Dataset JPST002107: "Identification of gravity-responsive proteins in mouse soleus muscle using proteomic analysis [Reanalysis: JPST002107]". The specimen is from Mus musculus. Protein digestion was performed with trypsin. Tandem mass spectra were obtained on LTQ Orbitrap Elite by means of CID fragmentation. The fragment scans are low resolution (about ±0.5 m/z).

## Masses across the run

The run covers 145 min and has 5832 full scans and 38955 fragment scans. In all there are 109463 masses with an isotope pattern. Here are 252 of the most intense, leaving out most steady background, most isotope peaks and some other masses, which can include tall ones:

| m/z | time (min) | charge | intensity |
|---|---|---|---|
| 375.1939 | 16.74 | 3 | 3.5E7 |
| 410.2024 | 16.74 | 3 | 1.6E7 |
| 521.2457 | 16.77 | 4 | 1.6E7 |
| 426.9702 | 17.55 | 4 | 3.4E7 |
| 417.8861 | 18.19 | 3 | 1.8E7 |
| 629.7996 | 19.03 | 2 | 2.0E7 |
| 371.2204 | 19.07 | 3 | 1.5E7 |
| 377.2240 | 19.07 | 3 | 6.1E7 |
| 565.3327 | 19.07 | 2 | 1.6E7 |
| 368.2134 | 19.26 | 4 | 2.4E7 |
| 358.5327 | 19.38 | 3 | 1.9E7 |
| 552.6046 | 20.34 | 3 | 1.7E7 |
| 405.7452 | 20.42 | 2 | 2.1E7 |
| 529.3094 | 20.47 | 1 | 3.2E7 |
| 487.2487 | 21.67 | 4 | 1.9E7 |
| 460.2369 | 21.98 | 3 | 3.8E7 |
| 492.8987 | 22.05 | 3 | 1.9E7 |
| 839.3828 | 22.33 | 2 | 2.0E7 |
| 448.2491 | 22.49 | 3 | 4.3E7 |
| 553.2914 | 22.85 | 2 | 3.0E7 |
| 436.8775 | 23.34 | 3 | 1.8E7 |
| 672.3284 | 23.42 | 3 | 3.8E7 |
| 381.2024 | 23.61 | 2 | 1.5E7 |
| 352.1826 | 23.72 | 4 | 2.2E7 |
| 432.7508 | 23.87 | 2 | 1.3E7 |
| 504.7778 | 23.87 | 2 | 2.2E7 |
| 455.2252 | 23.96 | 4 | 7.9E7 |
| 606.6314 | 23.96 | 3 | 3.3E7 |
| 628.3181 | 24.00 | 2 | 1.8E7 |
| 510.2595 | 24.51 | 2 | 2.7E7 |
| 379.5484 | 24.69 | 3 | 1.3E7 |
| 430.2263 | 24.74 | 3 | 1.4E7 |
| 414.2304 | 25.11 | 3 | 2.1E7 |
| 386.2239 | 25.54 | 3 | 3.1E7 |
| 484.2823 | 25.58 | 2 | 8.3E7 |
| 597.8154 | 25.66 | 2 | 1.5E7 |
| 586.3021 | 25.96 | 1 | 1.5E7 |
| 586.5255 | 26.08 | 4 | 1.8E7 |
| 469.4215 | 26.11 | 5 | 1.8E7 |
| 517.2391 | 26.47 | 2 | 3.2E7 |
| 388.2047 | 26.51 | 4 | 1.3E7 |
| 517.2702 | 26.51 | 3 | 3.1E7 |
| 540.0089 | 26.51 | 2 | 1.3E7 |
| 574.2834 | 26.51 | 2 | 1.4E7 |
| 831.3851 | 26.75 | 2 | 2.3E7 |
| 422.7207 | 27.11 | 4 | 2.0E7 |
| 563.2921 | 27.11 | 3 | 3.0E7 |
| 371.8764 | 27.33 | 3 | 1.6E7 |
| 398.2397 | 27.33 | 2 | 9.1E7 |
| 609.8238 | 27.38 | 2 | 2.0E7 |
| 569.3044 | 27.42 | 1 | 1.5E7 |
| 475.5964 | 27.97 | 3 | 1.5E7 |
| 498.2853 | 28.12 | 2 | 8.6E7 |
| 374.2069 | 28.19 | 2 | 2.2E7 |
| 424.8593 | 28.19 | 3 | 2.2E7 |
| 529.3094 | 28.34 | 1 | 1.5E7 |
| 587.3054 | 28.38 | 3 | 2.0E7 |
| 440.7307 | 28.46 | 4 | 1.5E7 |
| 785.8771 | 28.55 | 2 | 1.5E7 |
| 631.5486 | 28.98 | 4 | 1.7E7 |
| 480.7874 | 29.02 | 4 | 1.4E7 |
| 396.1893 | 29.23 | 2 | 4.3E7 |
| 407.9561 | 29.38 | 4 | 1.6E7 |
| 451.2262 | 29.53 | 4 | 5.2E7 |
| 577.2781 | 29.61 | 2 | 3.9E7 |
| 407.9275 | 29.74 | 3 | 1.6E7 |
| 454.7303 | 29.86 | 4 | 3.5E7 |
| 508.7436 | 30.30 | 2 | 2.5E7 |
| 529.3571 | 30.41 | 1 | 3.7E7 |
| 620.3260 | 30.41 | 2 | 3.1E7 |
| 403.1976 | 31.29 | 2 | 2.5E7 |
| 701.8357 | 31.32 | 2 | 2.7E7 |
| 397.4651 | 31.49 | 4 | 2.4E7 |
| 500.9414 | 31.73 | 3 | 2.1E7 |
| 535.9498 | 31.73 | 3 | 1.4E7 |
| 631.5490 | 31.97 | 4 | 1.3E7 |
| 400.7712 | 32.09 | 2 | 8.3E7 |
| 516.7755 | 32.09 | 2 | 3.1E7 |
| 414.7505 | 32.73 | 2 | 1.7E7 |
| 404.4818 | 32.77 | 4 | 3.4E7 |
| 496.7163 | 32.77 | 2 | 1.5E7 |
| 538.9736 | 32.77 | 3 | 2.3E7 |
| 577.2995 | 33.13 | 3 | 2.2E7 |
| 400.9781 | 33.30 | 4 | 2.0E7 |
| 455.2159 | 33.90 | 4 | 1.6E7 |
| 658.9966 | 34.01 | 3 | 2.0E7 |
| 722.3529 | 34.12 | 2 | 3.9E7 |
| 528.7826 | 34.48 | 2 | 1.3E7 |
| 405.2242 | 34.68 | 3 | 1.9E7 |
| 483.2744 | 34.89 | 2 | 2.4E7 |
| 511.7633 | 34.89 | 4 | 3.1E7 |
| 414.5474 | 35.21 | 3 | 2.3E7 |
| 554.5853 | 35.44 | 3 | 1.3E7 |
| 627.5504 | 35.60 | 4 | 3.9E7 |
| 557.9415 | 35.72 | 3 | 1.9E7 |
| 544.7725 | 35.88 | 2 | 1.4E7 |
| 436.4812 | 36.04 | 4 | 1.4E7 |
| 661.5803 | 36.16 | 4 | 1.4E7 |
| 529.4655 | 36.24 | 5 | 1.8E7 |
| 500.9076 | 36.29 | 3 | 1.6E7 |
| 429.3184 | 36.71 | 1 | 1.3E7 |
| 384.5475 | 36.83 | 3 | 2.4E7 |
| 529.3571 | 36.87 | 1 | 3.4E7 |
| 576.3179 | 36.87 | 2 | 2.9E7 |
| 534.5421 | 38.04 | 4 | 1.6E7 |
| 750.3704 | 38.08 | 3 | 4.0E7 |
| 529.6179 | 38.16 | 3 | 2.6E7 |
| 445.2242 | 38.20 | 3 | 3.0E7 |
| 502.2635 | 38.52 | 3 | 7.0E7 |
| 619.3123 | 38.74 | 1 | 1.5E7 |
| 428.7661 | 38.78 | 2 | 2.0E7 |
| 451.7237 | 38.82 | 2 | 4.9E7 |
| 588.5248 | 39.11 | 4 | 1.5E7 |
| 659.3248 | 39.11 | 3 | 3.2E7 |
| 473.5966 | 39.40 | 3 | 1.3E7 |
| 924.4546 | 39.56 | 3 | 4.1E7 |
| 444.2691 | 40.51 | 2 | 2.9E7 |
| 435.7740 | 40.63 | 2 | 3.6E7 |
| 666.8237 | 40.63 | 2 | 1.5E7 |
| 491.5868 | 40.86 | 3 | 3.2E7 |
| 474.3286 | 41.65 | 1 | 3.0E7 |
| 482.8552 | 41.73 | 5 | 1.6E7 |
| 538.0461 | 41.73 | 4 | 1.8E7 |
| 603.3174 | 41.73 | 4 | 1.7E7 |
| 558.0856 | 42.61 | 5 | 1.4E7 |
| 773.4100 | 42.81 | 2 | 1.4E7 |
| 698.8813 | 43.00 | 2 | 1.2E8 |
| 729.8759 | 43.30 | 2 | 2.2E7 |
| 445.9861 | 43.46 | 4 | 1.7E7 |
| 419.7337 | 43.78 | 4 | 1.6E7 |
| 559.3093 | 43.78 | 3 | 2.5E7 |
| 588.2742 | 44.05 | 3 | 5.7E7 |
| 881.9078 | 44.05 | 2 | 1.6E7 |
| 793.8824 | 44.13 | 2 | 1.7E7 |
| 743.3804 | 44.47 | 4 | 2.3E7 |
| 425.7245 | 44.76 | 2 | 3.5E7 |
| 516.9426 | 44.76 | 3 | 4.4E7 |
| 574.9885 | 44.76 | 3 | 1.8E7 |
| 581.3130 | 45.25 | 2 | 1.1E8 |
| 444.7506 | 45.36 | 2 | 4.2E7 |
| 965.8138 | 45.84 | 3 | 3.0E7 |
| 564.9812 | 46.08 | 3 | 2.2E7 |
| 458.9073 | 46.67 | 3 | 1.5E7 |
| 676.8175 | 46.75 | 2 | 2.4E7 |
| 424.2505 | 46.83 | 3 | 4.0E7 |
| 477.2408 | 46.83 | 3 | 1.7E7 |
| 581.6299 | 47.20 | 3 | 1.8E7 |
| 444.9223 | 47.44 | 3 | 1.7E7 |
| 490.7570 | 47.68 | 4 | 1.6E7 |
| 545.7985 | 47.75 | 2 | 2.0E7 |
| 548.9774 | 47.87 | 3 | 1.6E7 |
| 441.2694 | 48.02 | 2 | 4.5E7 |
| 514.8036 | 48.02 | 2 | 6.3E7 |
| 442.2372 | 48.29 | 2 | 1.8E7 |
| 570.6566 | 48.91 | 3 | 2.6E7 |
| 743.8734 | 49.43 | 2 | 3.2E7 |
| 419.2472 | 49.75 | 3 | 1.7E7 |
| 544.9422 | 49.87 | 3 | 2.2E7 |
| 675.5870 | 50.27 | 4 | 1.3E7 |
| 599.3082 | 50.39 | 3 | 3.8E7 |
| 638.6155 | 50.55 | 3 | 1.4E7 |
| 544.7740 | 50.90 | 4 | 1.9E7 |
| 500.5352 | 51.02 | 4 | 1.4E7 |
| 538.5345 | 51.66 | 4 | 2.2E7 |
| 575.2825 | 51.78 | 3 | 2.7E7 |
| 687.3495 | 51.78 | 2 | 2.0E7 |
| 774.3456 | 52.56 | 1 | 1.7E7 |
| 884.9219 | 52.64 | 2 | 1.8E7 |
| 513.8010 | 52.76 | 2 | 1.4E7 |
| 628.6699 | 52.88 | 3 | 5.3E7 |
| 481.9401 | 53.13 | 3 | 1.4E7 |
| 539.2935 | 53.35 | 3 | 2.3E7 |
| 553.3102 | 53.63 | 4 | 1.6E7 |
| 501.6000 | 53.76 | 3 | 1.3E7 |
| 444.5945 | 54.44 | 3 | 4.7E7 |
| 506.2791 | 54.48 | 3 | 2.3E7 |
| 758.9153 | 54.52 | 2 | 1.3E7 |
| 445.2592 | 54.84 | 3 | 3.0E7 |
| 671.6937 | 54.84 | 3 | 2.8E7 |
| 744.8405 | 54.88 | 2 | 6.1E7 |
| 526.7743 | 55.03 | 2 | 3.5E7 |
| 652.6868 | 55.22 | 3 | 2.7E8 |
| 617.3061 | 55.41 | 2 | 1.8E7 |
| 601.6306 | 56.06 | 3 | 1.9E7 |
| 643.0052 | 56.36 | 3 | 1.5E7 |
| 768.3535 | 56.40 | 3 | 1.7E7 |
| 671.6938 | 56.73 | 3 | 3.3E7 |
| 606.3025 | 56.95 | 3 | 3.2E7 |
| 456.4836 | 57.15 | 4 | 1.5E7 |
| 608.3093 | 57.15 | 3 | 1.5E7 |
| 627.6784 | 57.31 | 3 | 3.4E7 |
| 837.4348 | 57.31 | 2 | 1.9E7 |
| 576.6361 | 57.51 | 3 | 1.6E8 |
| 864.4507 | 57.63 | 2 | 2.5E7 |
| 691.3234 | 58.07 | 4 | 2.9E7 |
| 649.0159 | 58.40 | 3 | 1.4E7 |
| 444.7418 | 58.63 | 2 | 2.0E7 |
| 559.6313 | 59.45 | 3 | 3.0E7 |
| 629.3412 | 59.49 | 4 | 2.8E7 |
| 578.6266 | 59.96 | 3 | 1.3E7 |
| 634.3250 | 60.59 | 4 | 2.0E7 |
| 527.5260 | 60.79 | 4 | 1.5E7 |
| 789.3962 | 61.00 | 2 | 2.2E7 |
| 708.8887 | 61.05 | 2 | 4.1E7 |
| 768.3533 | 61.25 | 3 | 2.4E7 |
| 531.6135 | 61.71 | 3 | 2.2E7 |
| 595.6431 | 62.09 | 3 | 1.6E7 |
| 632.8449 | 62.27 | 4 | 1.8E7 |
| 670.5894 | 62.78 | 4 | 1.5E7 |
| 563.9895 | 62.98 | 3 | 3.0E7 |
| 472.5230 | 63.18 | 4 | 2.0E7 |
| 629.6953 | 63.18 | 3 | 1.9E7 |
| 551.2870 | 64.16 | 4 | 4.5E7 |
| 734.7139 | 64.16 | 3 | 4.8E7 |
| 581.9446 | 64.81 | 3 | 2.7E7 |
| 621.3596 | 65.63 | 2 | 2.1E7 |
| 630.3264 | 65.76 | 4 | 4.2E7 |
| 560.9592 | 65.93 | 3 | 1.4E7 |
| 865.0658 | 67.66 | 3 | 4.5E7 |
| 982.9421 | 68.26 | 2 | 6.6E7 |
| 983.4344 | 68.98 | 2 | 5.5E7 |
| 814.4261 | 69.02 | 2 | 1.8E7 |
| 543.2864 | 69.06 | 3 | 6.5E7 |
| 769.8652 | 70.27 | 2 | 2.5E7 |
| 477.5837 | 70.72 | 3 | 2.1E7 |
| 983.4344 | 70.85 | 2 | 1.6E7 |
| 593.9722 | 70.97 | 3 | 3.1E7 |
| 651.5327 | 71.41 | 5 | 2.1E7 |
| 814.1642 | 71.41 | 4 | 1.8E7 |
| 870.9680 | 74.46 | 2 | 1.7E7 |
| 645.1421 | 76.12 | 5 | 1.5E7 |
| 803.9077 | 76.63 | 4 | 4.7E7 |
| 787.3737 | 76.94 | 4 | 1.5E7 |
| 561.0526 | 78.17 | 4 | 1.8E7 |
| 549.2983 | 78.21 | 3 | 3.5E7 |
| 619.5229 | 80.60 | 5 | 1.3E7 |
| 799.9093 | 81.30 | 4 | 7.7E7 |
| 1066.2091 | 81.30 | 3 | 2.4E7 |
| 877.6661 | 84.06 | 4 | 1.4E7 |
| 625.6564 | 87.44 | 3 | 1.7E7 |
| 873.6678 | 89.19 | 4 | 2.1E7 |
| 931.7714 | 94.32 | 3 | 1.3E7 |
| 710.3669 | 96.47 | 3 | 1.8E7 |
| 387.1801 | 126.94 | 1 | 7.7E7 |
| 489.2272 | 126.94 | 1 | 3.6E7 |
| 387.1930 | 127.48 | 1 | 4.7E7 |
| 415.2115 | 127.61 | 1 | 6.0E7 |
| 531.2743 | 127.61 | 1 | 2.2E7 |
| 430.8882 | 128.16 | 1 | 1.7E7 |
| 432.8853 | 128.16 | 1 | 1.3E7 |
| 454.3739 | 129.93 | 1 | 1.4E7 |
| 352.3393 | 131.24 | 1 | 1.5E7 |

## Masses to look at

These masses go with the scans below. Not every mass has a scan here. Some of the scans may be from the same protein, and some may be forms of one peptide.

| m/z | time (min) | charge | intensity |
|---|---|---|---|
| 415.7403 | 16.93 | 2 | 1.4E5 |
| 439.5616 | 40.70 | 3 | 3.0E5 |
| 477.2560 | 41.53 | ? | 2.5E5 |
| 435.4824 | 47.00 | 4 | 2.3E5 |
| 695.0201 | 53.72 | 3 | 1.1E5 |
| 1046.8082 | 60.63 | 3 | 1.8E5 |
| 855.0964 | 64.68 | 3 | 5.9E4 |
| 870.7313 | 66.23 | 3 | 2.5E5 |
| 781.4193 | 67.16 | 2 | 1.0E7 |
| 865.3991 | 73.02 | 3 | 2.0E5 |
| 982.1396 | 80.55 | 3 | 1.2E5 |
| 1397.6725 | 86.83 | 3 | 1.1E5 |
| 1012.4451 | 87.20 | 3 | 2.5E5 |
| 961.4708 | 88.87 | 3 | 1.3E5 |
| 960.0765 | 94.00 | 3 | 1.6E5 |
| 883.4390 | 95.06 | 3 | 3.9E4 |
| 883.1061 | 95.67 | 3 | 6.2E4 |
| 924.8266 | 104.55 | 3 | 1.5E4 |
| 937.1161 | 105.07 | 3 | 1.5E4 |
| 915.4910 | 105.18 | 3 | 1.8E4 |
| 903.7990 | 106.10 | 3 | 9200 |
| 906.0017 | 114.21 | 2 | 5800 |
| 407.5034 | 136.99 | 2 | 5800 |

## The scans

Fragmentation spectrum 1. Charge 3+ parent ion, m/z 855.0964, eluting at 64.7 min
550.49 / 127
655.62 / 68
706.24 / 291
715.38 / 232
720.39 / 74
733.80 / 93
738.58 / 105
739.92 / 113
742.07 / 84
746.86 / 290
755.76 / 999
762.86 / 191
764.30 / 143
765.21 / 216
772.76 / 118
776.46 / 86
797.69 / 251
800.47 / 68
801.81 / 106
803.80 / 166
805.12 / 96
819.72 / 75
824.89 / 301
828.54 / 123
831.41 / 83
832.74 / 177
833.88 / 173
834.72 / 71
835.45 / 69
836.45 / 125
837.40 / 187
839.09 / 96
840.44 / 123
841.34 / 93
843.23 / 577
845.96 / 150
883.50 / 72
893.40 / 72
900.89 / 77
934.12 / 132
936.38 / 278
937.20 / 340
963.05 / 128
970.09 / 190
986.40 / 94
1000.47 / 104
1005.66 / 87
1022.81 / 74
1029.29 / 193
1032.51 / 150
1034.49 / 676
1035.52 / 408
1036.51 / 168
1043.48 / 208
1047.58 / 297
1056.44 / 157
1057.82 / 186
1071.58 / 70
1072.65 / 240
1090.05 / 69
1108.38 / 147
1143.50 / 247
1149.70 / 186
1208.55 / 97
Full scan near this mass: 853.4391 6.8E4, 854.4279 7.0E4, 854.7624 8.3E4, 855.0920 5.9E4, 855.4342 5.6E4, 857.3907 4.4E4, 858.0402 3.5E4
Candidate peptides:
1. SFDVN(+0.98)KPGC(+57.02)EVDDLKGGVAGGSILK, probability 0.40
2. SFDVNKPGC(+57.02)EVDDLKGGVAGGSILK via the M+1 peak, probability 0.15
3. none of these, probability 0.45
A deamidated peptide is hard to tell from a heavier isotope of the unmodified one.
Protein: Eukaryotic translation initiation factor 2 subunit 3, X-linked (Eif2s3x, Q9Z0N1) (or a close relative), if the peptide is right
Ion assignments, taking the likeliest candidate: 550.49 -> y12²⁺ | 936.38 -> y19²⁺ | 1000.47 -> y20²⁺

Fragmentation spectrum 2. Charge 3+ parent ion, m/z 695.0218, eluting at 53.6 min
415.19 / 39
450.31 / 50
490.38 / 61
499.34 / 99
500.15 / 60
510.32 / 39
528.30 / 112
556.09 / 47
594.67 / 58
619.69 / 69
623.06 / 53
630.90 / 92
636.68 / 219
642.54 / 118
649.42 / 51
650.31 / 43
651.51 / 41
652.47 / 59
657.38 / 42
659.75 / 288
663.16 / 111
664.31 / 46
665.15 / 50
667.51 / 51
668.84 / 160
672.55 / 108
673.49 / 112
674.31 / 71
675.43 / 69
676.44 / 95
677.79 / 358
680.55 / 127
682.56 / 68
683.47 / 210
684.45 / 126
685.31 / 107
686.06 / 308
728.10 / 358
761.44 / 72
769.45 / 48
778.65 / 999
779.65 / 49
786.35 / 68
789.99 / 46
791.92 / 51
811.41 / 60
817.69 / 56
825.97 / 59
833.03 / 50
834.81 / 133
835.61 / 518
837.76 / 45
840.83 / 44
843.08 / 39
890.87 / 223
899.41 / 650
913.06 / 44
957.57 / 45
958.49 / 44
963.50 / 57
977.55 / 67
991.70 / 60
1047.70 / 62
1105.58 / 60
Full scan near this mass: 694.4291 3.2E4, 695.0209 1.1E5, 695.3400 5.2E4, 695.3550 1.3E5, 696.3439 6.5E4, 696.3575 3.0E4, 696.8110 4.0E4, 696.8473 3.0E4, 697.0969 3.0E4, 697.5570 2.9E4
Candidate peptides:
1. TGQQLTSEQLPTKEGYFR, probability 0.99
Protein: ABI family member 3 binding protein (Abi3bp, A0A338P6S8)
Ion assignments: 499.34 -> y8²⁺ | 728.10 -> y12²⁺ | 778.65 -> y13²⁺ | 834.81 -> y14²⁺ | 899.41 -> y15²⁺ | 991.70 -> y17²⁺ | 415.19 -> b4 | 528.30 -> b5 | 510.32 -> b5-H2O | 642.54 -> y16³⁺ or b12²⁺

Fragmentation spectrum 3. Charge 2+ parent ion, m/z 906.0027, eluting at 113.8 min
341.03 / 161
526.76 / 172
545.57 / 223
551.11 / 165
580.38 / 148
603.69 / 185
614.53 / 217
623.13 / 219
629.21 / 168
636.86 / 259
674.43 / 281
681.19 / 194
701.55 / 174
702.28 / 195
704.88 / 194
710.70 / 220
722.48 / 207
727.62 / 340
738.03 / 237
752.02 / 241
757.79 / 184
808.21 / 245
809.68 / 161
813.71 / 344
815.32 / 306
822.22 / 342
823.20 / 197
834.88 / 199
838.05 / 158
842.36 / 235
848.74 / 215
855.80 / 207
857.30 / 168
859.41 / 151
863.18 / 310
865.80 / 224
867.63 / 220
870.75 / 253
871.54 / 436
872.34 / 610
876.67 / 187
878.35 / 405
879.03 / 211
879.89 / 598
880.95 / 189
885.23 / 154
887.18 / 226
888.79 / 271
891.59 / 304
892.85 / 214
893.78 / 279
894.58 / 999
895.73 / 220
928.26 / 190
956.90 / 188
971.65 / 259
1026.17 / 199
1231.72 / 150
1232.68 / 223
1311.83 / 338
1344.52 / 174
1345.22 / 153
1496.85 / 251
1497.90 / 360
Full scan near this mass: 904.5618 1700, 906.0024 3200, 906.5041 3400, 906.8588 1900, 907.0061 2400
Candidate peptides:
1. NAPAIIFIDELDAIAPK, probability 0.90
Protein: Transitional endoplasmic reticulum ATPase (Vcp, Q01853)
Ion assignments: 614.53 -> y6 | 971.65 -> y9 | 1231.72 -> y11 | 813.71 -> y15²⁺ | 580.38 -> b6 | 1496.85 -> b14 | 710.70 -> b7-NH3 or y7-NH3 | 727.62 -> y7 or b7

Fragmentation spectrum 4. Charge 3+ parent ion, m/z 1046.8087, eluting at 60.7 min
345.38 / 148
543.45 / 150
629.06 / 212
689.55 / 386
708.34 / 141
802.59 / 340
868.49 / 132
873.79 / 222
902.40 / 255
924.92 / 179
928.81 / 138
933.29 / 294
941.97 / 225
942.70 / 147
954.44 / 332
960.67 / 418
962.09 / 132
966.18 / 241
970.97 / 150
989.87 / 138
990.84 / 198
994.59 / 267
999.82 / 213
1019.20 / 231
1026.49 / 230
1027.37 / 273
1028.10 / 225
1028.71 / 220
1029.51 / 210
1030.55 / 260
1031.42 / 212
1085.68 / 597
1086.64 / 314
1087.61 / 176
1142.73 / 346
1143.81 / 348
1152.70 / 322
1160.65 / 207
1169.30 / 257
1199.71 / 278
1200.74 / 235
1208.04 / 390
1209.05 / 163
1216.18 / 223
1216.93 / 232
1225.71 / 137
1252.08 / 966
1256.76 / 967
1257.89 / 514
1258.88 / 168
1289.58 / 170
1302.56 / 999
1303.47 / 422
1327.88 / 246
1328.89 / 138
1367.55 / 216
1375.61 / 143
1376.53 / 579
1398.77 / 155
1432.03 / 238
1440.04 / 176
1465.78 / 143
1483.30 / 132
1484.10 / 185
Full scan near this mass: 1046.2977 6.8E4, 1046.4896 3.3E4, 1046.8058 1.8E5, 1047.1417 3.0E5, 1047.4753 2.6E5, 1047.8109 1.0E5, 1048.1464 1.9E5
Candidate peptides:
1. MEQFTAQNEEEKTGGMAGGGPDALQTDGLR, probability 0.99
Protein: Synaptopodin-2 (Synpo2, Q91YE8)
Ion assignments: 345.38 -> y3 | 689.55 -> y6 | 802.59 -> y7 | 1085.68 -> y10 | 1142.73 -> y11 | 1199.71 -> y12 | 1256.76 -> y13 | 629.06 -> y13²⁺ | 1327.88 -> y14 | 966.18 -> y20²⁺ | 1030.55 -> y21²⁺ | 1216.18 -> y24²⁺ | 1252.08 -> y25²⁺ | 1302.56 -> y26²⁺ | 1440.04 -> y28²⁺ | 708.34 -> b6 | 1465.78 -> b12 | 941.97 -> b17²⁺ | 1169.30 -> b23²⁺ | 1225.71 -> b24²⁺ | 1289.58 -> b25²⁺ | 543.45 -> y5-H2O or y10²⁺ | 1086.64 -> y10 iso1 | 1200.74 -> y12 iso1 | 1257.89 -> y13 iso1 | 1328.89 -> y14 iso1

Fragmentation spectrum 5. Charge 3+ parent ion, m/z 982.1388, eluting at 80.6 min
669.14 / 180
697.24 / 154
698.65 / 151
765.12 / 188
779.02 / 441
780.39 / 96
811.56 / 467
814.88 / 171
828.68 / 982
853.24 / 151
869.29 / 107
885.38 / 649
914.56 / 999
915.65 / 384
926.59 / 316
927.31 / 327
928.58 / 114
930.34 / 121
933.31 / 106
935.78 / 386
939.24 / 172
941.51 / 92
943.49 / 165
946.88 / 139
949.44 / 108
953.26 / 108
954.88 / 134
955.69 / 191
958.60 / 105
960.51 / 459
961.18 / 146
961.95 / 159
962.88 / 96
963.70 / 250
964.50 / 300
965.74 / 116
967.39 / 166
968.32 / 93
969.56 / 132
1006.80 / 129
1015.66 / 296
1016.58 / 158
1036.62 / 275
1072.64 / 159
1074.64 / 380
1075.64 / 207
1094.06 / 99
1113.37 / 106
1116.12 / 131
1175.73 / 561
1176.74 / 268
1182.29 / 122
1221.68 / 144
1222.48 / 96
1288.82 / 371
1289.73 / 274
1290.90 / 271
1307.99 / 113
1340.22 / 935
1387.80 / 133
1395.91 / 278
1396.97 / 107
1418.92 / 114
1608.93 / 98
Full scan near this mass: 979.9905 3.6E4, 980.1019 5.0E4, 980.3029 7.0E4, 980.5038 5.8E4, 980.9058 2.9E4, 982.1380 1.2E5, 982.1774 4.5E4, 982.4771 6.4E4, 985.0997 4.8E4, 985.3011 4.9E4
Candidate peptides:
1. AGHPFM(+15.99)WN(+0.98)EHLGYVLTC(+57.02)PSNLGTGLR, probability 0.40
2. AGHPFM(+15.99)WNEHLGYVLTC(+57.02)PSNLGTGLR via the M+1 peak, probability 0.10
3. AGHP(+15.99)FMWN(+0.98)EHLGYVLTC(+57.02)PSNLGTGLR, probability 0.05
4. none of these, probability 0.45
Protein: Creatine kinase M-type (Ckm, P07310), if the peptide is right
Ion assignments, taking the likeliest candidate: 914.56 -> y9 | 1074.64 -> y10 | 1175.73 -> y11 | 1288.82 -> y12 | 1387.80 -> y13 | 1340.22 -> y23²⁺ | 828.68 -> b14²⁺ | 885.38 -> b15²⁺ | 935.78 -> b16²⁺ | 1221.68 -> b21²⁺ | 941.51 -> b8-NH3 | 927.31 -> b16-H2O²⁺ | 958.60 -> b8 or y25³⁺ | 915.65 -> y9 iso1 | 1075.64 -> y10 iso1 | 1176.74 -> y11 iso1 | 1289.73 -> y12 iso1

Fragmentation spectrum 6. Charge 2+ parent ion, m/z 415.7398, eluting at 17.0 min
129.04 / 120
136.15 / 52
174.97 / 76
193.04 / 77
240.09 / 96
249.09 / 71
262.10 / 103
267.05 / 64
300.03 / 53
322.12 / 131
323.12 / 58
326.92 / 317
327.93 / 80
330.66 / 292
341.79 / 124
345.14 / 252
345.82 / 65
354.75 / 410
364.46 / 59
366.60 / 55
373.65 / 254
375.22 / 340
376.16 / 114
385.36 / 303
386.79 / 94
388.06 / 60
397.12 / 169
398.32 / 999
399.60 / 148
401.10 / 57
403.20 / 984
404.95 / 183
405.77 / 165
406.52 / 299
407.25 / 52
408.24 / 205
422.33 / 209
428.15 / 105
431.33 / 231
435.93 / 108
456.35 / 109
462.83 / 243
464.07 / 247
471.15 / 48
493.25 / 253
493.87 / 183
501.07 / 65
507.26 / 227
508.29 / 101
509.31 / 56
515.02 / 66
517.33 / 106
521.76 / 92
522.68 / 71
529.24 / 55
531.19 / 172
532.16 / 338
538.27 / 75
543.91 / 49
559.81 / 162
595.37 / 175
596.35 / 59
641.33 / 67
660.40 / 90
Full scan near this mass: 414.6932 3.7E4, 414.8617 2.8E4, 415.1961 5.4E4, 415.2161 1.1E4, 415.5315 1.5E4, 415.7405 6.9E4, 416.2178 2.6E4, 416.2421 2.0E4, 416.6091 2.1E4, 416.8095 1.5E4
Candidate peptides:
1. GLKEVER, probability 0.35
2. EAALAVTR, probability 0.25
3. none of these, probability 0.40
The evidence is split between these peptides.
Ion assignments, taking the likeliest candidate: 174.97 -> y1 | 403.20 -> y3 | 532.16 -> y4 | 660.40 -> y5 | 330.66 -> y5²⁺ | 428.15 -> b4

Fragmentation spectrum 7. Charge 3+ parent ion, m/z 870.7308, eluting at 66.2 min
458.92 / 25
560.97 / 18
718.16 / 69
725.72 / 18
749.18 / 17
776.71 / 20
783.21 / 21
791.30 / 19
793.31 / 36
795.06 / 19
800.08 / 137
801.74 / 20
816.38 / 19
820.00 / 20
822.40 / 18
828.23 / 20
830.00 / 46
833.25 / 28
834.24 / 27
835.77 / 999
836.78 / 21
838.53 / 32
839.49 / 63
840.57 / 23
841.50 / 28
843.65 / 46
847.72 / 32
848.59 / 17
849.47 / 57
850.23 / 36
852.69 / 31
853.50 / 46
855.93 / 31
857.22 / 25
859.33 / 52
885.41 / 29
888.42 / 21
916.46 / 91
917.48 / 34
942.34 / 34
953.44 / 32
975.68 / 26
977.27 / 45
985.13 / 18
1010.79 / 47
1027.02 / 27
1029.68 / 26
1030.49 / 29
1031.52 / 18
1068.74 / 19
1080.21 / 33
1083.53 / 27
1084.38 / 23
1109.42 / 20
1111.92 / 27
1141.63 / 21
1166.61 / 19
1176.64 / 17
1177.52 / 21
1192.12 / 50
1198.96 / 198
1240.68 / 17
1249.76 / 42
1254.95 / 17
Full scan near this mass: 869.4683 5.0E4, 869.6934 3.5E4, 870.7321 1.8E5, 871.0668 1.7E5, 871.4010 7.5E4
Candidate peptides:
1. ITDDM(+15.99)DQVELKEFNPNEQSWR, probability 0.90
Protein: DnaJ homolog subfamily A member 4 (Dnaja4, Q9JMC3)
Ion assignments: 916.46 -> y7 | 1030.49 -> y8 | 1177.52 -> y9 | 1083.53 -> y17²⁺ | 1198.96 -> y19²⁺ | 953.44 -> b16²⁺ | 917.48 -> y7 iso1 | 1031.52 -> y8 iso1

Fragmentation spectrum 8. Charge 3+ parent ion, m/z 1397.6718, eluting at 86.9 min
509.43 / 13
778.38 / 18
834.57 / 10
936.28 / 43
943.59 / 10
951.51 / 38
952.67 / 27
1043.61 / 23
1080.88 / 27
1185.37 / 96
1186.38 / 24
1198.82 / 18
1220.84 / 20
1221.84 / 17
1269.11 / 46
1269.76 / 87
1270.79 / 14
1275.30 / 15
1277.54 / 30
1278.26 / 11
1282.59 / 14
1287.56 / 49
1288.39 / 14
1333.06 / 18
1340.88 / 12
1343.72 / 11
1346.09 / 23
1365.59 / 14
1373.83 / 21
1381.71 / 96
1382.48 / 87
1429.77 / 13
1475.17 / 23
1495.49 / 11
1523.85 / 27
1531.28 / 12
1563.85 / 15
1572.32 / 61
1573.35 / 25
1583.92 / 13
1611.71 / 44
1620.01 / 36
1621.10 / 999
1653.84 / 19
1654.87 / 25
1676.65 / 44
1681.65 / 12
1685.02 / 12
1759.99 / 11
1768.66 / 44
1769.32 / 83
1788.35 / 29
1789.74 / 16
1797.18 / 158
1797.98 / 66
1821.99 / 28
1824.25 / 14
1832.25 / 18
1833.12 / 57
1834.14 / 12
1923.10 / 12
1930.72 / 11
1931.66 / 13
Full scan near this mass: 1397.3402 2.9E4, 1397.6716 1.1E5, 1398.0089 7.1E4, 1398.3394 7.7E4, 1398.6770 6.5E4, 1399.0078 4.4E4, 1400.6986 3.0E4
Candidate peptides: unknown

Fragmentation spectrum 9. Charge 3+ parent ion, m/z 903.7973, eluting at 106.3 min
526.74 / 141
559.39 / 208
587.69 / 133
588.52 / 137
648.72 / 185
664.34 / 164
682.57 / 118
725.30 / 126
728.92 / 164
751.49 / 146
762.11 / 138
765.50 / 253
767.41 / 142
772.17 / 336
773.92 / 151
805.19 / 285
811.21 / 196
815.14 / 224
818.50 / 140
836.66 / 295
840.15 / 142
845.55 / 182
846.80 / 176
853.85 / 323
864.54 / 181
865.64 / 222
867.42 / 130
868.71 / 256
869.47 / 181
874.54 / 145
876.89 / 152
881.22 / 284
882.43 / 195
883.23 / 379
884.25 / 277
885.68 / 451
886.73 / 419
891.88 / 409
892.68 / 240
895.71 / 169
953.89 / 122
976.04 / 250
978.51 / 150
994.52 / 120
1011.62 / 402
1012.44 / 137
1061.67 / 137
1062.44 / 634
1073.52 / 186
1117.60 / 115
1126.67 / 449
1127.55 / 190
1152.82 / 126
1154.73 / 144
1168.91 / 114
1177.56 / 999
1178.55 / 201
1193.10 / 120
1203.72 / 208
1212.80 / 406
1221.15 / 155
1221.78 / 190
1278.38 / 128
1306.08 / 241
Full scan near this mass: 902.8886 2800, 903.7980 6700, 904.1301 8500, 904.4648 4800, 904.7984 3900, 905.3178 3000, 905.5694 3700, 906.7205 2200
Candidate peptides:
1. VGEATETALTTLVEK(+57.02)MNVFNTEVR, probability 0.40
2. VGEATETALTTLVEKM(+57.02)NVFNTEVR, probability 0.15
3. VGEATETALTTLVE(+57.02)KMNVFNTEVR, probability 0.15
4. none of these, probability 0.30
Localization is not certain.
Protein: Sarcoplasmic/endoplasmic reticulum calcium ATPase 1 (Atp2a1, Q8R429), if the peptide is right
Ion assignments, taking the likeliest candidate: 765.50 -> y6 | 864.54 -> y7 | 978.51 -> y8 | 762.11 -> y12²⁺ | 818.50 -> y13²⁺ | 976.04 -> y16²⁺ | 1011.62 -> y17²⁺ | 1062.44 -> y18²⁺ | 1126.67 -> y19²⁺ | 1177.56 -> y20²⁺ | 1212.80 -> y21²⁺

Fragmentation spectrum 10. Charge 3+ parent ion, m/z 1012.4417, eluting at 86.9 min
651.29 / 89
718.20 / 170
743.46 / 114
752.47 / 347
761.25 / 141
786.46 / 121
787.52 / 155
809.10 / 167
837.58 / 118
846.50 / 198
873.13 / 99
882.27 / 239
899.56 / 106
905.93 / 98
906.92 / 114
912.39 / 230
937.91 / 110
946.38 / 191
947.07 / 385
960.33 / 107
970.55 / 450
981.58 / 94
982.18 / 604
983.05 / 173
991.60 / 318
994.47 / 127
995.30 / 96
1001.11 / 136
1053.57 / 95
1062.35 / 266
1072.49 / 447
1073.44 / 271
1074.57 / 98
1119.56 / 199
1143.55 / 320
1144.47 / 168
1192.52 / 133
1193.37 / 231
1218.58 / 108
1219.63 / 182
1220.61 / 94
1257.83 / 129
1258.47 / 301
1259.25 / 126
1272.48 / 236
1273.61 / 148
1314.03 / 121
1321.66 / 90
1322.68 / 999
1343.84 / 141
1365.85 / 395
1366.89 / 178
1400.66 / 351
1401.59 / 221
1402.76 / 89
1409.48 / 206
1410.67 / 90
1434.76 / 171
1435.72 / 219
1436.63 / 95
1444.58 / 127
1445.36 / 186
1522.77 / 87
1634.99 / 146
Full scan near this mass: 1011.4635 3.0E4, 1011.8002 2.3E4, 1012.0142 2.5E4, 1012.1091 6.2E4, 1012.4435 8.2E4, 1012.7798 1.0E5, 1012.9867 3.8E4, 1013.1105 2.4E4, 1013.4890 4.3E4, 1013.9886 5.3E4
Candidate peptides:
1. RGTGGDSGPEEDYLSLGAEAC(+57.02)NFMQSSAK via the M+1 peak, probability 0.35
2. none of these, probability 0.65
Protein: Synaptopodin-2 (Synpo2, Q91YE8), if the peptide is right
Ion assignments: 651.29 -> y6 | 912.39 -> y8 | 1072.49 -> y9 | 1143.55 -> y10 | 1272.48 -> y11 | 1400.66 -> y13 | 1321.66 -> b13 | 1434.76 -> b14 | 846.50 -> b17²⁺ | 882.27 -> b18²⁺ | 946.38 -> b19²⁺ | 982.18 -> b20²⁺ | 1192.52 -> b23²⁺ | 1258.47 -> b24²⁺ | 1365.85 -> b26²⁺ | 1444.58 -> b28²⁺ | 752.47 -> b15-H2O²⁺ | 837.58 -> b17-H2O²⁺ | 1435.72 -> b28-H2O²⁺ | 1073.44 -> y9 iso1 | 1144.47 -> y10 iso1 | 1273.61 -> y11 iso1 | 1401.59 -> y13 iso1

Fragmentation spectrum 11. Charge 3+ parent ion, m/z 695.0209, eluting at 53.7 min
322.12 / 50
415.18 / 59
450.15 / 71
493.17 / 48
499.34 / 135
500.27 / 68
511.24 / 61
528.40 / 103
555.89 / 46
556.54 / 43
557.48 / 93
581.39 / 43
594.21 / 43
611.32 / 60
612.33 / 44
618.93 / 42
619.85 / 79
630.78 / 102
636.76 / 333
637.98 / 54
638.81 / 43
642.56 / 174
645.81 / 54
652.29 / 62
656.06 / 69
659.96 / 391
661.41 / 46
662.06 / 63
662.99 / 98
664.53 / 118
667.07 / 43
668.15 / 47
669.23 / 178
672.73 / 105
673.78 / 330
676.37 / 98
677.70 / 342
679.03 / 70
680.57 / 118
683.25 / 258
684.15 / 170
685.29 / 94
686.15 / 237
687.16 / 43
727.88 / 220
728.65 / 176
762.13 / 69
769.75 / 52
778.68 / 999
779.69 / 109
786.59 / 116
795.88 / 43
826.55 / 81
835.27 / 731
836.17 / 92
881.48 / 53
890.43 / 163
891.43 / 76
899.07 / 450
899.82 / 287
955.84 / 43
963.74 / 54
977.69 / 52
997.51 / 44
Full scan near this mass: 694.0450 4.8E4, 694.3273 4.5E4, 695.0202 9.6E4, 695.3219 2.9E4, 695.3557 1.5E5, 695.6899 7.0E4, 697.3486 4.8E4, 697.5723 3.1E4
The same precursor as scan 2 and at about the same time. The peaks in common include scan 2's b4, b5, y8²⁺, y12²⁺, y13²⁺, y14²⁺ and y15²⁺.
Candidate peptides:
1. TGQQLTSEQLPTKEGYFR, probability 0.99
Protein: ABI family member 3 binding protein (Abi3bp, A0A338P6S8)
Ion assignments: 322.12 -> y2 | 997.51 -> y8 | 499.34 -> y8²⁺ | 555.89 -> y9²⁺ | 619.85 -> y10²⁺ | 727.88 -> y12²⁺ | 778.68 -> y13²⁺ | 835.27 -> y14²⁺ | 899.07 -> y15²⁺ | 415.18 -> b4 | 528.40 -> b5 | 881.48 -> b16²⁺ | 511.24 -> b5-NH3 | 642.56 -> y16³⁺ or b12²⁺

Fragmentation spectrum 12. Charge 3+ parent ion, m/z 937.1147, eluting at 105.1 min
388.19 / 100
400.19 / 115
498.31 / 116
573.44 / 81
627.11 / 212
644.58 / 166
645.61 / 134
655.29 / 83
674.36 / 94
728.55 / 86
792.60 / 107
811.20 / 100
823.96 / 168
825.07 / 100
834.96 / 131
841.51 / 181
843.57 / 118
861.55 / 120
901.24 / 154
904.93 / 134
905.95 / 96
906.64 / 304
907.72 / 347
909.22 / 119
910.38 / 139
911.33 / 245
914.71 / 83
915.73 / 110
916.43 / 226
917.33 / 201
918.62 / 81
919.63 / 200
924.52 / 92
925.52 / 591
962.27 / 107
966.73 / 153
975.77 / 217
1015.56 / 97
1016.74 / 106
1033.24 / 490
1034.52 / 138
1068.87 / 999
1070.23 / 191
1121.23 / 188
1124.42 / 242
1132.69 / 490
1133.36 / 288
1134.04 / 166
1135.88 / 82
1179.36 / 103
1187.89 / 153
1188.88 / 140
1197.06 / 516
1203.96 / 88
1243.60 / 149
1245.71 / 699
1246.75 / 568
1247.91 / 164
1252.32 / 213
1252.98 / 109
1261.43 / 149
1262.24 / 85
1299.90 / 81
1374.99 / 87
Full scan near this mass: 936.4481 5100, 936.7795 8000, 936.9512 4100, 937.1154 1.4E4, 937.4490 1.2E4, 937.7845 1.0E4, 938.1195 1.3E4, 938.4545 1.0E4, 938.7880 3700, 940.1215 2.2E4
Candidate peptides:
1. QC(+57.02)QQQADEVTEIMLNNFDKVLER via the M+1 peak, probability 0.80
2. none of these, probability 0.20
Protein: Vesicle-associated membrane protein 5 (Vamp5, Q9Z2P8), if the peptide is right
Ion assignments: 644.58 -> y5 | 906.64 -> y7 | 811.20 -> y13²⁺ | 861.55 -> y14²⁺ | 911.33 -> y15²⁺ | 975.77 -> y16²⁺ | 1033.24 -> y17²⁺ | 1068.87 -> y18²⁺ | 1132.69 -> y19²⁺ | 1016.74 -> b17-H2O²⁺ | 498.31 -> y12³⁺ or y4-H2O | 1187.89 -> b20-H2O²⁺ or y20-H2O²⁺

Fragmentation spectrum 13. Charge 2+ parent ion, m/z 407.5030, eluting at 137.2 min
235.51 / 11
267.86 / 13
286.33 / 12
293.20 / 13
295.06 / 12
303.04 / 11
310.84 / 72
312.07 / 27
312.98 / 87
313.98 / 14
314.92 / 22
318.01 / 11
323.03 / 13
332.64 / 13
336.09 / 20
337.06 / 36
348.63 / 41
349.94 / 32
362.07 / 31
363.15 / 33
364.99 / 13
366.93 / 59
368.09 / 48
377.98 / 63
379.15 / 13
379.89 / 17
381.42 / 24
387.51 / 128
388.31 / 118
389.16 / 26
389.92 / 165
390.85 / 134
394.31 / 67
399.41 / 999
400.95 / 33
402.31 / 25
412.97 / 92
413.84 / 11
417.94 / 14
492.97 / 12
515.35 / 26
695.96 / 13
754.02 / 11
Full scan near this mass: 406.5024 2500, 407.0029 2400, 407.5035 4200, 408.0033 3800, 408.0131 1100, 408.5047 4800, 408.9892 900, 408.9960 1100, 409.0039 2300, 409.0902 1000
Candidate peptides: no confident match

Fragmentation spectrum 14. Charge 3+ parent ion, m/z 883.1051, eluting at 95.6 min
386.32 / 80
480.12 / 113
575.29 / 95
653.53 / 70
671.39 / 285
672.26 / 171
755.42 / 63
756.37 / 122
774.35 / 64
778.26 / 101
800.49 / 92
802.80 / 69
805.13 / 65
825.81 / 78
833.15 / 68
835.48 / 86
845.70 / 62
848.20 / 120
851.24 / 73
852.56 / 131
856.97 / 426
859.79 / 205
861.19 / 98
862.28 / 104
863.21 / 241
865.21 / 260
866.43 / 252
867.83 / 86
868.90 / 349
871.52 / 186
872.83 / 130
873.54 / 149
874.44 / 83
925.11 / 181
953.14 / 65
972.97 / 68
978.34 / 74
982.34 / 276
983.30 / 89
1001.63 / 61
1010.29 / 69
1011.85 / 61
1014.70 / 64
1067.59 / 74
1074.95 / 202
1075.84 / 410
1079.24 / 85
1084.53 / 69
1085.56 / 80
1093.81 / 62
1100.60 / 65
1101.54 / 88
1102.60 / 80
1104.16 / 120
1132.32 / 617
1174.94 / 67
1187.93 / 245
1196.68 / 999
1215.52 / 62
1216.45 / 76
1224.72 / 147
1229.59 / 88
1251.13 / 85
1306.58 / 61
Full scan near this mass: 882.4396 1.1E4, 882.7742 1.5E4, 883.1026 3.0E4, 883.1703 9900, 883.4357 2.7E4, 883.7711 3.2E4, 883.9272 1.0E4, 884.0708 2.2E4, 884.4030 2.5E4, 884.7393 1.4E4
Candidate peptides:
1. (+57.02)-AKELWDTLYQLETDKFEFGEK, probability 0.35
2. AKE(+57.02)LWDTLYQLETDKFEFGEK, probability 0.30
3. AK(+57.02)ELWDTLYQLETDKFEFGEK, probability 0.20
4. none of these, probability 0.15
Localization is not certain.
Protein: Troponin T, fast skeletal muscle (Tnnt3, Q9QZ47)
Ion assignments, taking the likeliest candidate: 480.12 -> y4 | 756.37 -> y6 | 1100.60 -> y9 | 1229.59 -> y10 | 1074.95 -> y17²⁺ | 386.32 -> b3 | 800.49 -> b6 | 1014.70 -> b8 | 653.53 -> b10²⁺ | 774.35 -> b12²⁺ | 1084.53 -> b17²⁺ | 972.97 -> y16-H2O²⁺ | 1075.84 -> b17-H2O²⁺ | 873.54 -> b14-H2O²⁺ or a7 | 982.34 -> y16²⁺ or y8-NH3 | 1251.13 -> b20²⁺ or y20-H2O²⁺

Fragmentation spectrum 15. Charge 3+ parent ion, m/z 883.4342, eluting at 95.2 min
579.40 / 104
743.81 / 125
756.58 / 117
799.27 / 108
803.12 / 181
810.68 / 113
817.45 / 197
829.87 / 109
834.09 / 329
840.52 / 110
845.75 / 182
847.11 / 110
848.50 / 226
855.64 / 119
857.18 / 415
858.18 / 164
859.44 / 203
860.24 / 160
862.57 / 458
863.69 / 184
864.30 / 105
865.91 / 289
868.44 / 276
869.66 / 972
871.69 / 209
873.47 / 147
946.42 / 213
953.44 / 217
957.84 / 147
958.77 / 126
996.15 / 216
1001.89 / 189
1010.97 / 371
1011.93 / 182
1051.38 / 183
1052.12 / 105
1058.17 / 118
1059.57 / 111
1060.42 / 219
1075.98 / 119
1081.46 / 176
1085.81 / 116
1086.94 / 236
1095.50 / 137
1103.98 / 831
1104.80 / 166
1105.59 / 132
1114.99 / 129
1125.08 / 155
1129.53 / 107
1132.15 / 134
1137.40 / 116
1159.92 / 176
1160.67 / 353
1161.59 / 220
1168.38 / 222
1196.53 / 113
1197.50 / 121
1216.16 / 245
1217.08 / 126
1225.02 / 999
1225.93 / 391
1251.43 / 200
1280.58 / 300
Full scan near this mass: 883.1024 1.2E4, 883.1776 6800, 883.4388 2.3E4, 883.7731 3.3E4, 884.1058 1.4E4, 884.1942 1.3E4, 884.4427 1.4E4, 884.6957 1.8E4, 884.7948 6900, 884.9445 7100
Candidate peptides:
1. AKELWDTLYQLETDK(+58.01)FEFGEK, probability 0.30
2. none of these, probability 0.70
Protein: Troponin T, fast skeletal muscle (Tnnt3, Q9QZ47), if the peptide is right
Ion assignments: 953.44 -> y15²⁺ | 1010.97 -> y16²⁺ | 1103.98 -> y17²⁺ | 1160.67 -> y18²⁺ | 1225.02 -> y19²⁺

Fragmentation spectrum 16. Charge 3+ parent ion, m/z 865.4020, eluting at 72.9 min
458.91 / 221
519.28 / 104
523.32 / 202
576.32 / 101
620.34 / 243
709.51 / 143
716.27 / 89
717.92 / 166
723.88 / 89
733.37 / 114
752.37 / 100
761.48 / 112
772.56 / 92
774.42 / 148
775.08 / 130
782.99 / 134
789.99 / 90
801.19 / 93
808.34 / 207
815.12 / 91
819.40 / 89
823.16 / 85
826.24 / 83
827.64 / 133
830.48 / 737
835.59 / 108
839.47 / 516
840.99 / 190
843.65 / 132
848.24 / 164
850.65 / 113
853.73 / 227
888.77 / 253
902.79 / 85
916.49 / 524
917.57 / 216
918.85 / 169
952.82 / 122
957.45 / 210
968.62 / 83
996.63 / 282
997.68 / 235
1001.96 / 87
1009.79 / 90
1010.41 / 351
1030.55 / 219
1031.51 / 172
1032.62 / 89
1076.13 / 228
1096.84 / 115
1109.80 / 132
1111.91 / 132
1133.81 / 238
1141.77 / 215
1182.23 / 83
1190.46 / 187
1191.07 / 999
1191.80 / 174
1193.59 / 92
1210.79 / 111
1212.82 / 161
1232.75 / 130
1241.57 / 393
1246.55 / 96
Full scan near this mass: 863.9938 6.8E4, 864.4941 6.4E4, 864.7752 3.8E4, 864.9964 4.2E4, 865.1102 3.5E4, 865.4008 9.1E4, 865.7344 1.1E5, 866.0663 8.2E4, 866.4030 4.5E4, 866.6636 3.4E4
Candidate peptides:
1. ITDDMDQVELKEFNPNEQSWR, probability 0.99
Protein: DnaJ homolog subfamily A member 4 (Dnaja4, Q9JMC3)
Ion assignments: 916.49 -> y7 | 1030.55 -> y8 | 717.92 -> y11²⁺ | 952.82 -> y15²⁺ | 782.99 -> b13²⁺ | 1210.79 -> b20²⁺ | 576.32 -> y4 or b5 | 819.40 -> y6 or b7 | 888.77 -> y14²⁺ or b15²⁺ | 1010.41 -> y16²⁺ or b17²⁺ | 917.57 -> y7 iso1 | 1031.51 -> y8 iso1

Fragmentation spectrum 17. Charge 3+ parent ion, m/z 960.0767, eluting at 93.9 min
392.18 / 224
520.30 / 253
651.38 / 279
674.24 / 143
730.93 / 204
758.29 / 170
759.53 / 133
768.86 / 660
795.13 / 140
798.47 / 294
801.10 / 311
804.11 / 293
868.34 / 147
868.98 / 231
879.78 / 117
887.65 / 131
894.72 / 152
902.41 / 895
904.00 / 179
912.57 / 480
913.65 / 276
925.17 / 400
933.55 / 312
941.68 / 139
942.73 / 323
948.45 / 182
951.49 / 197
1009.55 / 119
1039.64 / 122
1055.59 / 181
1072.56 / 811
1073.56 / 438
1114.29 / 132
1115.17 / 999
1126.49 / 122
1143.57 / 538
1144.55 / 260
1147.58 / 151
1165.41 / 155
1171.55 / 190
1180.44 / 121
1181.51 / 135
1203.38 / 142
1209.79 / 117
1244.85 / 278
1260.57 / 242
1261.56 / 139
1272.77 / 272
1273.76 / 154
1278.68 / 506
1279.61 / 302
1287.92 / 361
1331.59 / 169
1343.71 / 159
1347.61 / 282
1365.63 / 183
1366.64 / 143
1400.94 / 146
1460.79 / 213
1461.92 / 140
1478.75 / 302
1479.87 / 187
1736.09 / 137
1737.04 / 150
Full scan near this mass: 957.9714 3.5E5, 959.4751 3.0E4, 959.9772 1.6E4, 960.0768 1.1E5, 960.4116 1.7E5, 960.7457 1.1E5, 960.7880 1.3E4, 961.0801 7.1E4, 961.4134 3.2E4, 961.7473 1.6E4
Candidate peptides:
1. GTGGDSGPEEDYLSLGAEAC(+57.02)NFMQSSAK, probability 0.99
Protein: Synaptopodin-2 (Synpo2, Q91YE8)
Ion assignments: 392.18 -> y4 | 520.30 -> y5 | 651.38 -> y6 | 798.47 -> y7 | 912.57 -> y8 | 1072.56 -> y9 | 1143.57 -> y10 | 1272.77 -> y11 | 1343.71 -> y12 | 801.10 -> y15²⁺ | 758.29 -> b9 | 1365.63 -> b14 | 1478.75 -> b15 | 804.11 -> b17²⁺ | 868.34 -> b18²⁺ | 904.00 -> b19²⁺ | 1180.44 -> b23²⁺ | 1287.92 -> b25²⁺ | 1055.59 -> y9-NH3 | 1126.49 -> y10-NH3 | 1147.58 -> b12-H2O | 1260.57 -> b13-H2O | 1347.61 -> b14-H2O | 730.93 -> b15-H2O²⁺ | 795.13 -> b17-H2O²⁺ | 1278.68 -> b13 or b25-H2O²⁺ | 913.65 -> y8 iso1 | 1073.56 -> y9 iso1 | 1144.55 -> y10 iso1 | 1261.56 -> b13-H2O iso1 | 1273.76 -> y11 iso1 | 1479.87 -> b15 iso1

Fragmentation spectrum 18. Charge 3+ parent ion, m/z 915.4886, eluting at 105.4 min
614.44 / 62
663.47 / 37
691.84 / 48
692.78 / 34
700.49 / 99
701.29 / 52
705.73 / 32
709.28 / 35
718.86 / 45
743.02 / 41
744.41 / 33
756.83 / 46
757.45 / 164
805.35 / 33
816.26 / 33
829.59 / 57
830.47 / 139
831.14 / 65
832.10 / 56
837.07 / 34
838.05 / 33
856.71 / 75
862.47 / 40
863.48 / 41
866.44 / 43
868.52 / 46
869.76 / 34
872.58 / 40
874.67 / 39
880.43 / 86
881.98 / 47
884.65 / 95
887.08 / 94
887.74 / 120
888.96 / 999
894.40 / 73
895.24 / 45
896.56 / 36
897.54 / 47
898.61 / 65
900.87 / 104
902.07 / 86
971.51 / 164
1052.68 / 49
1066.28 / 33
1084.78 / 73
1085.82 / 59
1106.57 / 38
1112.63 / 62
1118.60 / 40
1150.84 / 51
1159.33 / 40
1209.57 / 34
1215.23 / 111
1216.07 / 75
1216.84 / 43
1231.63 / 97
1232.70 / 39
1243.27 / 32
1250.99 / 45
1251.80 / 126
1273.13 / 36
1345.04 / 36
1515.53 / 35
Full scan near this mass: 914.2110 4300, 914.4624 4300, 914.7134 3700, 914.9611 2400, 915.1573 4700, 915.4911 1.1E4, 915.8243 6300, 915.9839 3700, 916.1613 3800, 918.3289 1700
Candidate peptides:
1. KAFEEAEKNAPAIIFIDELDAIAPK via the M+1 peak, probability 0.65
2. KAFEEAEKN(+0.98)APAIIFIDELDAIAPK, probability 0.15
3. none of these, probability 0.20
A deamidated peptide is hard to tell from a heavier isotope of the unmodified one.
Protein: Transitional endoplasmic reticulum ATPase (Vcp, Q01853)
Ion assignments, taking the likeliest candidate: 614.44 -> y6 | 971.51 -> y9 | 1084.78 -> y10 | 1231.63 -> y11 | 1118.60 -> b10 | 700.49 -> b13²⁺ | 830.47 -> b15²⁺ | 887.08 -> b16²⁺ | 1215.23 -> b22²⁺ | 1085.82 -> y10 iso1 | 1232.70 -> y11 iso1

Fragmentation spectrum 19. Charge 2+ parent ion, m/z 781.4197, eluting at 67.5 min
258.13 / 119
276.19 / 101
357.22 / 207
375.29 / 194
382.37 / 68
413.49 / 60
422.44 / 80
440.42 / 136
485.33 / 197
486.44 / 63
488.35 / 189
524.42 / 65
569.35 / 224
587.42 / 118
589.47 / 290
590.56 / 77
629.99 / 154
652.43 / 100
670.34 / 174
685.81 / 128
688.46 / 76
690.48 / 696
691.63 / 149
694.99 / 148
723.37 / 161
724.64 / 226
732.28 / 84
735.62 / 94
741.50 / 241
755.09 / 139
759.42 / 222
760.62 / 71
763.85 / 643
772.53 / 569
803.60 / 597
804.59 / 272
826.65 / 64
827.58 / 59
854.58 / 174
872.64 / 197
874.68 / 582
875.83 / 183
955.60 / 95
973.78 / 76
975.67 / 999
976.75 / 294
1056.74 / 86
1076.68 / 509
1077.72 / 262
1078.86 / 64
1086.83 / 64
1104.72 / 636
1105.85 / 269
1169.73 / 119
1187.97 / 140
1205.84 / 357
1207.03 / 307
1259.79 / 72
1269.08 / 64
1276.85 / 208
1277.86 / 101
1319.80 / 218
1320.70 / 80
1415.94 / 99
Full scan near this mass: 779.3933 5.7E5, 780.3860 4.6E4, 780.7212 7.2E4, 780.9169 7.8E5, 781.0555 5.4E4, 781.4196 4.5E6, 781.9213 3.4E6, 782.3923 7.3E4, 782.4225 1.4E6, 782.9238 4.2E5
Candidate peptides:
1. VGEATETALTTLVEK, probability 0.99
Protein: Sarcoplasmic/endoplasmic reticulum calcium ATPase 1 (Atp2a1, Q8R429)
Ion assignments: 276.19 -> y2 | 375.29 -> y3 | 589.47 -> y5 | 690.48 -> y6 | 803.60 -> y7 | 874.68 -> y8 | 975.67 -> y9 | 1104.72 -> y10 | 1205.84 -> y11 | 1276.85 -> y12 | 732.28 -> y14²⁺ | 357.22 -> b4 | 587.42 -> b6 | 688.46 -> b7 | 759.42 -> b8 | 872.64 -> b9 | 973.78 -> b10 | 1415.94 -> b14 | 1086.83 -> y10-H2O | 1259.79 -> y12-NH3 | 629.99 -> y12-H2O²⁺ | 440.42 -> b5-H2O | 569.35 -> b6-H2O | 670.34 -> b7-H2O | 741.50 -> b8-H2O | 854.58 -> b9-H2O | 955.60 -> b10-H2O | 1169.73 -> b12-H2O | 258.13 -> a3 or y2-H2O | 488.35 -> y4 or y9²⁺ | 772.53 -> p-H2O²⁺ | 590.56 -> y5 iso1 | 691.63 -> y6 iso1 | 804.59 -> y7 iso1 | 875.83 -> y8 iso1 | 976.75 -> y9 iso1 | 1105.85 -> y10 iso1 | 1207.03 -> y11 iso1 | 1277.86 -> y12 iso1

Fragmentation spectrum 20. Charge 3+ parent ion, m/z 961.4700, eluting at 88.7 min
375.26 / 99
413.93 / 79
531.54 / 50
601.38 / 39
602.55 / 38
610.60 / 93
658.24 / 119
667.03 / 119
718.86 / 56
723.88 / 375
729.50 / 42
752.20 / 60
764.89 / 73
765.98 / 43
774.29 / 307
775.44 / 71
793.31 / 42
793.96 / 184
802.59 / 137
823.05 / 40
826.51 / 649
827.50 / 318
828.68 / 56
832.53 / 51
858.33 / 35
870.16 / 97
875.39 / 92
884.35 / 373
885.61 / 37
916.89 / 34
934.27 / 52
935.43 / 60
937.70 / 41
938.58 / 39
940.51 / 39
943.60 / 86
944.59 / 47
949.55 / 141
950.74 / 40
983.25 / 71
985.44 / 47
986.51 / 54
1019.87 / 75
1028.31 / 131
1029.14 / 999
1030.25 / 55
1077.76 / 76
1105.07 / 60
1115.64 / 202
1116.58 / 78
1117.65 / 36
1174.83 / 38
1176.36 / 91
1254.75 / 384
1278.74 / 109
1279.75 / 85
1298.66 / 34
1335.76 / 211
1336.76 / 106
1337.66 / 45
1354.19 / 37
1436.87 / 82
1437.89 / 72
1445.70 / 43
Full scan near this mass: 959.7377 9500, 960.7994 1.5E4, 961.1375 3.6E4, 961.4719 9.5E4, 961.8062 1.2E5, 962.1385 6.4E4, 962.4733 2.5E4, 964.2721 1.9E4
Candidate peptides:
1. ARHGGEDYVFSLLTGYC(+57.02)EPPTGVSLR via the M+1 peak, probability 0.70
2. none of these, probability 0.30
Protein: Cytochrome c1, heme protein, mitochondrial (Cyc1, Q9D0M3), if the peptide is right
Ion assignments: 375.26 -> y3 | 531.54 -> y5 | 729.50 -> y7 | 826.51 -> y8 | 413.93 -> y8²⁺ | 1115.64 -> y10 | 1278.74 -> y11 | 1335.76 -> y12 | 1436.87 -> y13 | 985.44 -> b9 | 610.60 -> b11²⁺ | 667.03 -> b12²⁺ | 1445.70 -> b13 | 774.29 -> b14²⁺ | 802.59 -> b15²⁺ | 884.35 -> b16²⁺ | 1028.31 -> b18²⁺ | 1176.36 -> b21²⁺ | 1354.19 -> b25²⁺ | 823.05 -> y15-H2O²⁺ | 827.50 -> y8 iso1 | 1279.75 -> y11 iso1 | 1336.76 -> y12 iso1 | 1437.89 -> y13 iso1

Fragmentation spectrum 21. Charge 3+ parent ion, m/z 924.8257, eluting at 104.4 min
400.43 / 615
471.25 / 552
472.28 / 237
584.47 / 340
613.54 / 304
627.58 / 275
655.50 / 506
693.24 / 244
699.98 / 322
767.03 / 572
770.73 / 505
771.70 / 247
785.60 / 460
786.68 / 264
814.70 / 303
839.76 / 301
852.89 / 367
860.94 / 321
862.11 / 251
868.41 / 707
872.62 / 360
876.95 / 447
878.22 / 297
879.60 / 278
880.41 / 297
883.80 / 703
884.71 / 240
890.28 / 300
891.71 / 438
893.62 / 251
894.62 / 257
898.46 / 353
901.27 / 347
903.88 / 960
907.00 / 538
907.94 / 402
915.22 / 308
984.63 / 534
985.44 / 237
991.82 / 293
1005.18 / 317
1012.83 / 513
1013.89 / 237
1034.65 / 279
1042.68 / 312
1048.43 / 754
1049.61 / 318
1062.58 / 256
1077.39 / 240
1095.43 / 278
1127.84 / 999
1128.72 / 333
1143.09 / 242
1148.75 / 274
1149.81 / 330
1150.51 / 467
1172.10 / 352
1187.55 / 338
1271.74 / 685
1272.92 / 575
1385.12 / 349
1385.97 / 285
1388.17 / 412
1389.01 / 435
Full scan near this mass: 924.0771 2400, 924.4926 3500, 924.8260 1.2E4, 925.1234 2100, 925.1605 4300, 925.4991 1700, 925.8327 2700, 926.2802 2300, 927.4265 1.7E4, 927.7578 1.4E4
Candidate peptides:
1. AFEEAEKNAPAIIFIDELDAIAPKR via the M+1 peak, probability 0.45
2. AFEEAEKN(+0.98)APAIIFIDELDAIAPKR, probability 0.40
3. none of these, probability 0.15
A deamidated peptide is hard to tell from a heavier isotope of the unmodified one.
Protein: Transitional endoplasmic reticulum ATPase (Vcp, Q01853)
Ion assignments, taking the likeliest candidate: 400.43 -> y3 | 584.47 -> y5 | 655.50 -> y6 | 770.73 -> y7 | 883.80 -> y8 | 1012.83 -> y9 | 1127.84 -> y10 | 1388.17 -> y12 | 891.71 -> y16²⁺ | 1048.43 -> y19²⁺ | 901.27 -> y24³⁺ | 1271.74 -> b12 | 693.24 -> b13²⁺ | 627.58 -> b12-H2O²⁺ | 771.70 -> y7 iso1 | 884.71 -> y8 iso1 | 1013.89 -> y9 iso1 | 1128.72 -> y10 iso1 | 1272.92 -> b12 iso1 | 1389.01 -> y12 iso1

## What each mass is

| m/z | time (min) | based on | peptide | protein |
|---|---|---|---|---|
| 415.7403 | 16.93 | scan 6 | GLKEVER (only a guess) | - |
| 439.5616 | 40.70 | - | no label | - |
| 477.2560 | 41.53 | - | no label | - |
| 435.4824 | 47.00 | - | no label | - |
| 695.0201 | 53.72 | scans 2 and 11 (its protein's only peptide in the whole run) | TGQQLTSEQLPTKEGYFR | Abi3bp (rests on one peptide) |
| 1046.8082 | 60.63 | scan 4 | MEQFTAQNEEEKTGGMAGGGPDALQTDGLR | Synpo2 |
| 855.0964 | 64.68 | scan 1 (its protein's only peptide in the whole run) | SFDVN(+0.98)KPGC(+57.02)EVDDLKGGVAGGSILK (only a guess) | Eif2s3x (or a close relative), if the peptide is right (rests on one peptide) |
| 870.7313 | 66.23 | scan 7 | ITDDM(+15.99)DQVELKEFNPNEQSWR | Dnaja4 |
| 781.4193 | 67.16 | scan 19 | VGEATETALTTLVEK | Atp2a1 |
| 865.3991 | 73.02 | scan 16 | ITDDMDQVELKEFNPNEQSWR | Dnaja4 |
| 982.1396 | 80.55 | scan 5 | AGHPFM(+15.99)WN(+0.98)EHLGYVLTC(+57.02)PSNLGTGLR (only a guess) | Ckm, if the peptide is right |
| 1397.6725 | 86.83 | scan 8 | no label | - |
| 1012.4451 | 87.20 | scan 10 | RGTGGDSGPEEDYLSLGAEAC(+57.02)NFMQSSAK via the M+1 peak (only a guess) | Synpo2, if the peptide is right |
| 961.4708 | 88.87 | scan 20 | ARHGGEDYVFSLLTGYC(+57.02)EPPTGVSLR via the M+1 peak (uncertain) | Cyc1, if the peptide is right |
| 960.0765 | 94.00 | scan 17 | GTGGDSGPEEDYLSLGAEAC(+57.02)NFMQSSAK | Synpo2 |
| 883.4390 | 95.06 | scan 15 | AKELWDTLYQLETDK(+58.01)FEFGEK (only a guess) | Tnnt3, if the peptide is right |
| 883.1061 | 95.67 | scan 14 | (+57.02)-AKELWDTLYQLETDKFEFGEK (site uncertain) | Tnnt3 |
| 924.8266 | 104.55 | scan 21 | AFEEAEKNAPAIIFIDELDAIAPKR via the M+1 peak (uncertain) | Vcp |
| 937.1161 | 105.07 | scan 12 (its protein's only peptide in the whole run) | QC(+57.02)QQQADEVTEIMLNNFDKVLER via the M+1 peak (uncertain) | Vamp5, if the peptide is right (rests on one peptide) |
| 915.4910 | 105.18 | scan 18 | KAFEEAEKNAPAIIFIDELDAIAPK via the M+1 peak (uncertain) | Vcp |
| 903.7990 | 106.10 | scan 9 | VGEATETALTTLVEK(+57.02)MNVFNTEVR (only a guess) | Atp2a1, if the peptide is right |
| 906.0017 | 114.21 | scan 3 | NAPAIIFIDELDAIAPK | Vcp |
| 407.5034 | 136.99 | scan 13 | no label | - |

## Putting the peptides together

- Scans 3, 18 and 21: 3 peptides of Transitional endoplasmic reticulum ATPase (Vcp, Q01853). These scans cover residues 288-313 of its 806 residues.
- Scans 4 and 17: 2 peptides of Synaptopodin-2 (Synpo2, Q91YE8). These scans cover residues 495-524 and 714-741 of its 1087 residues. Scan 10 may belong here too.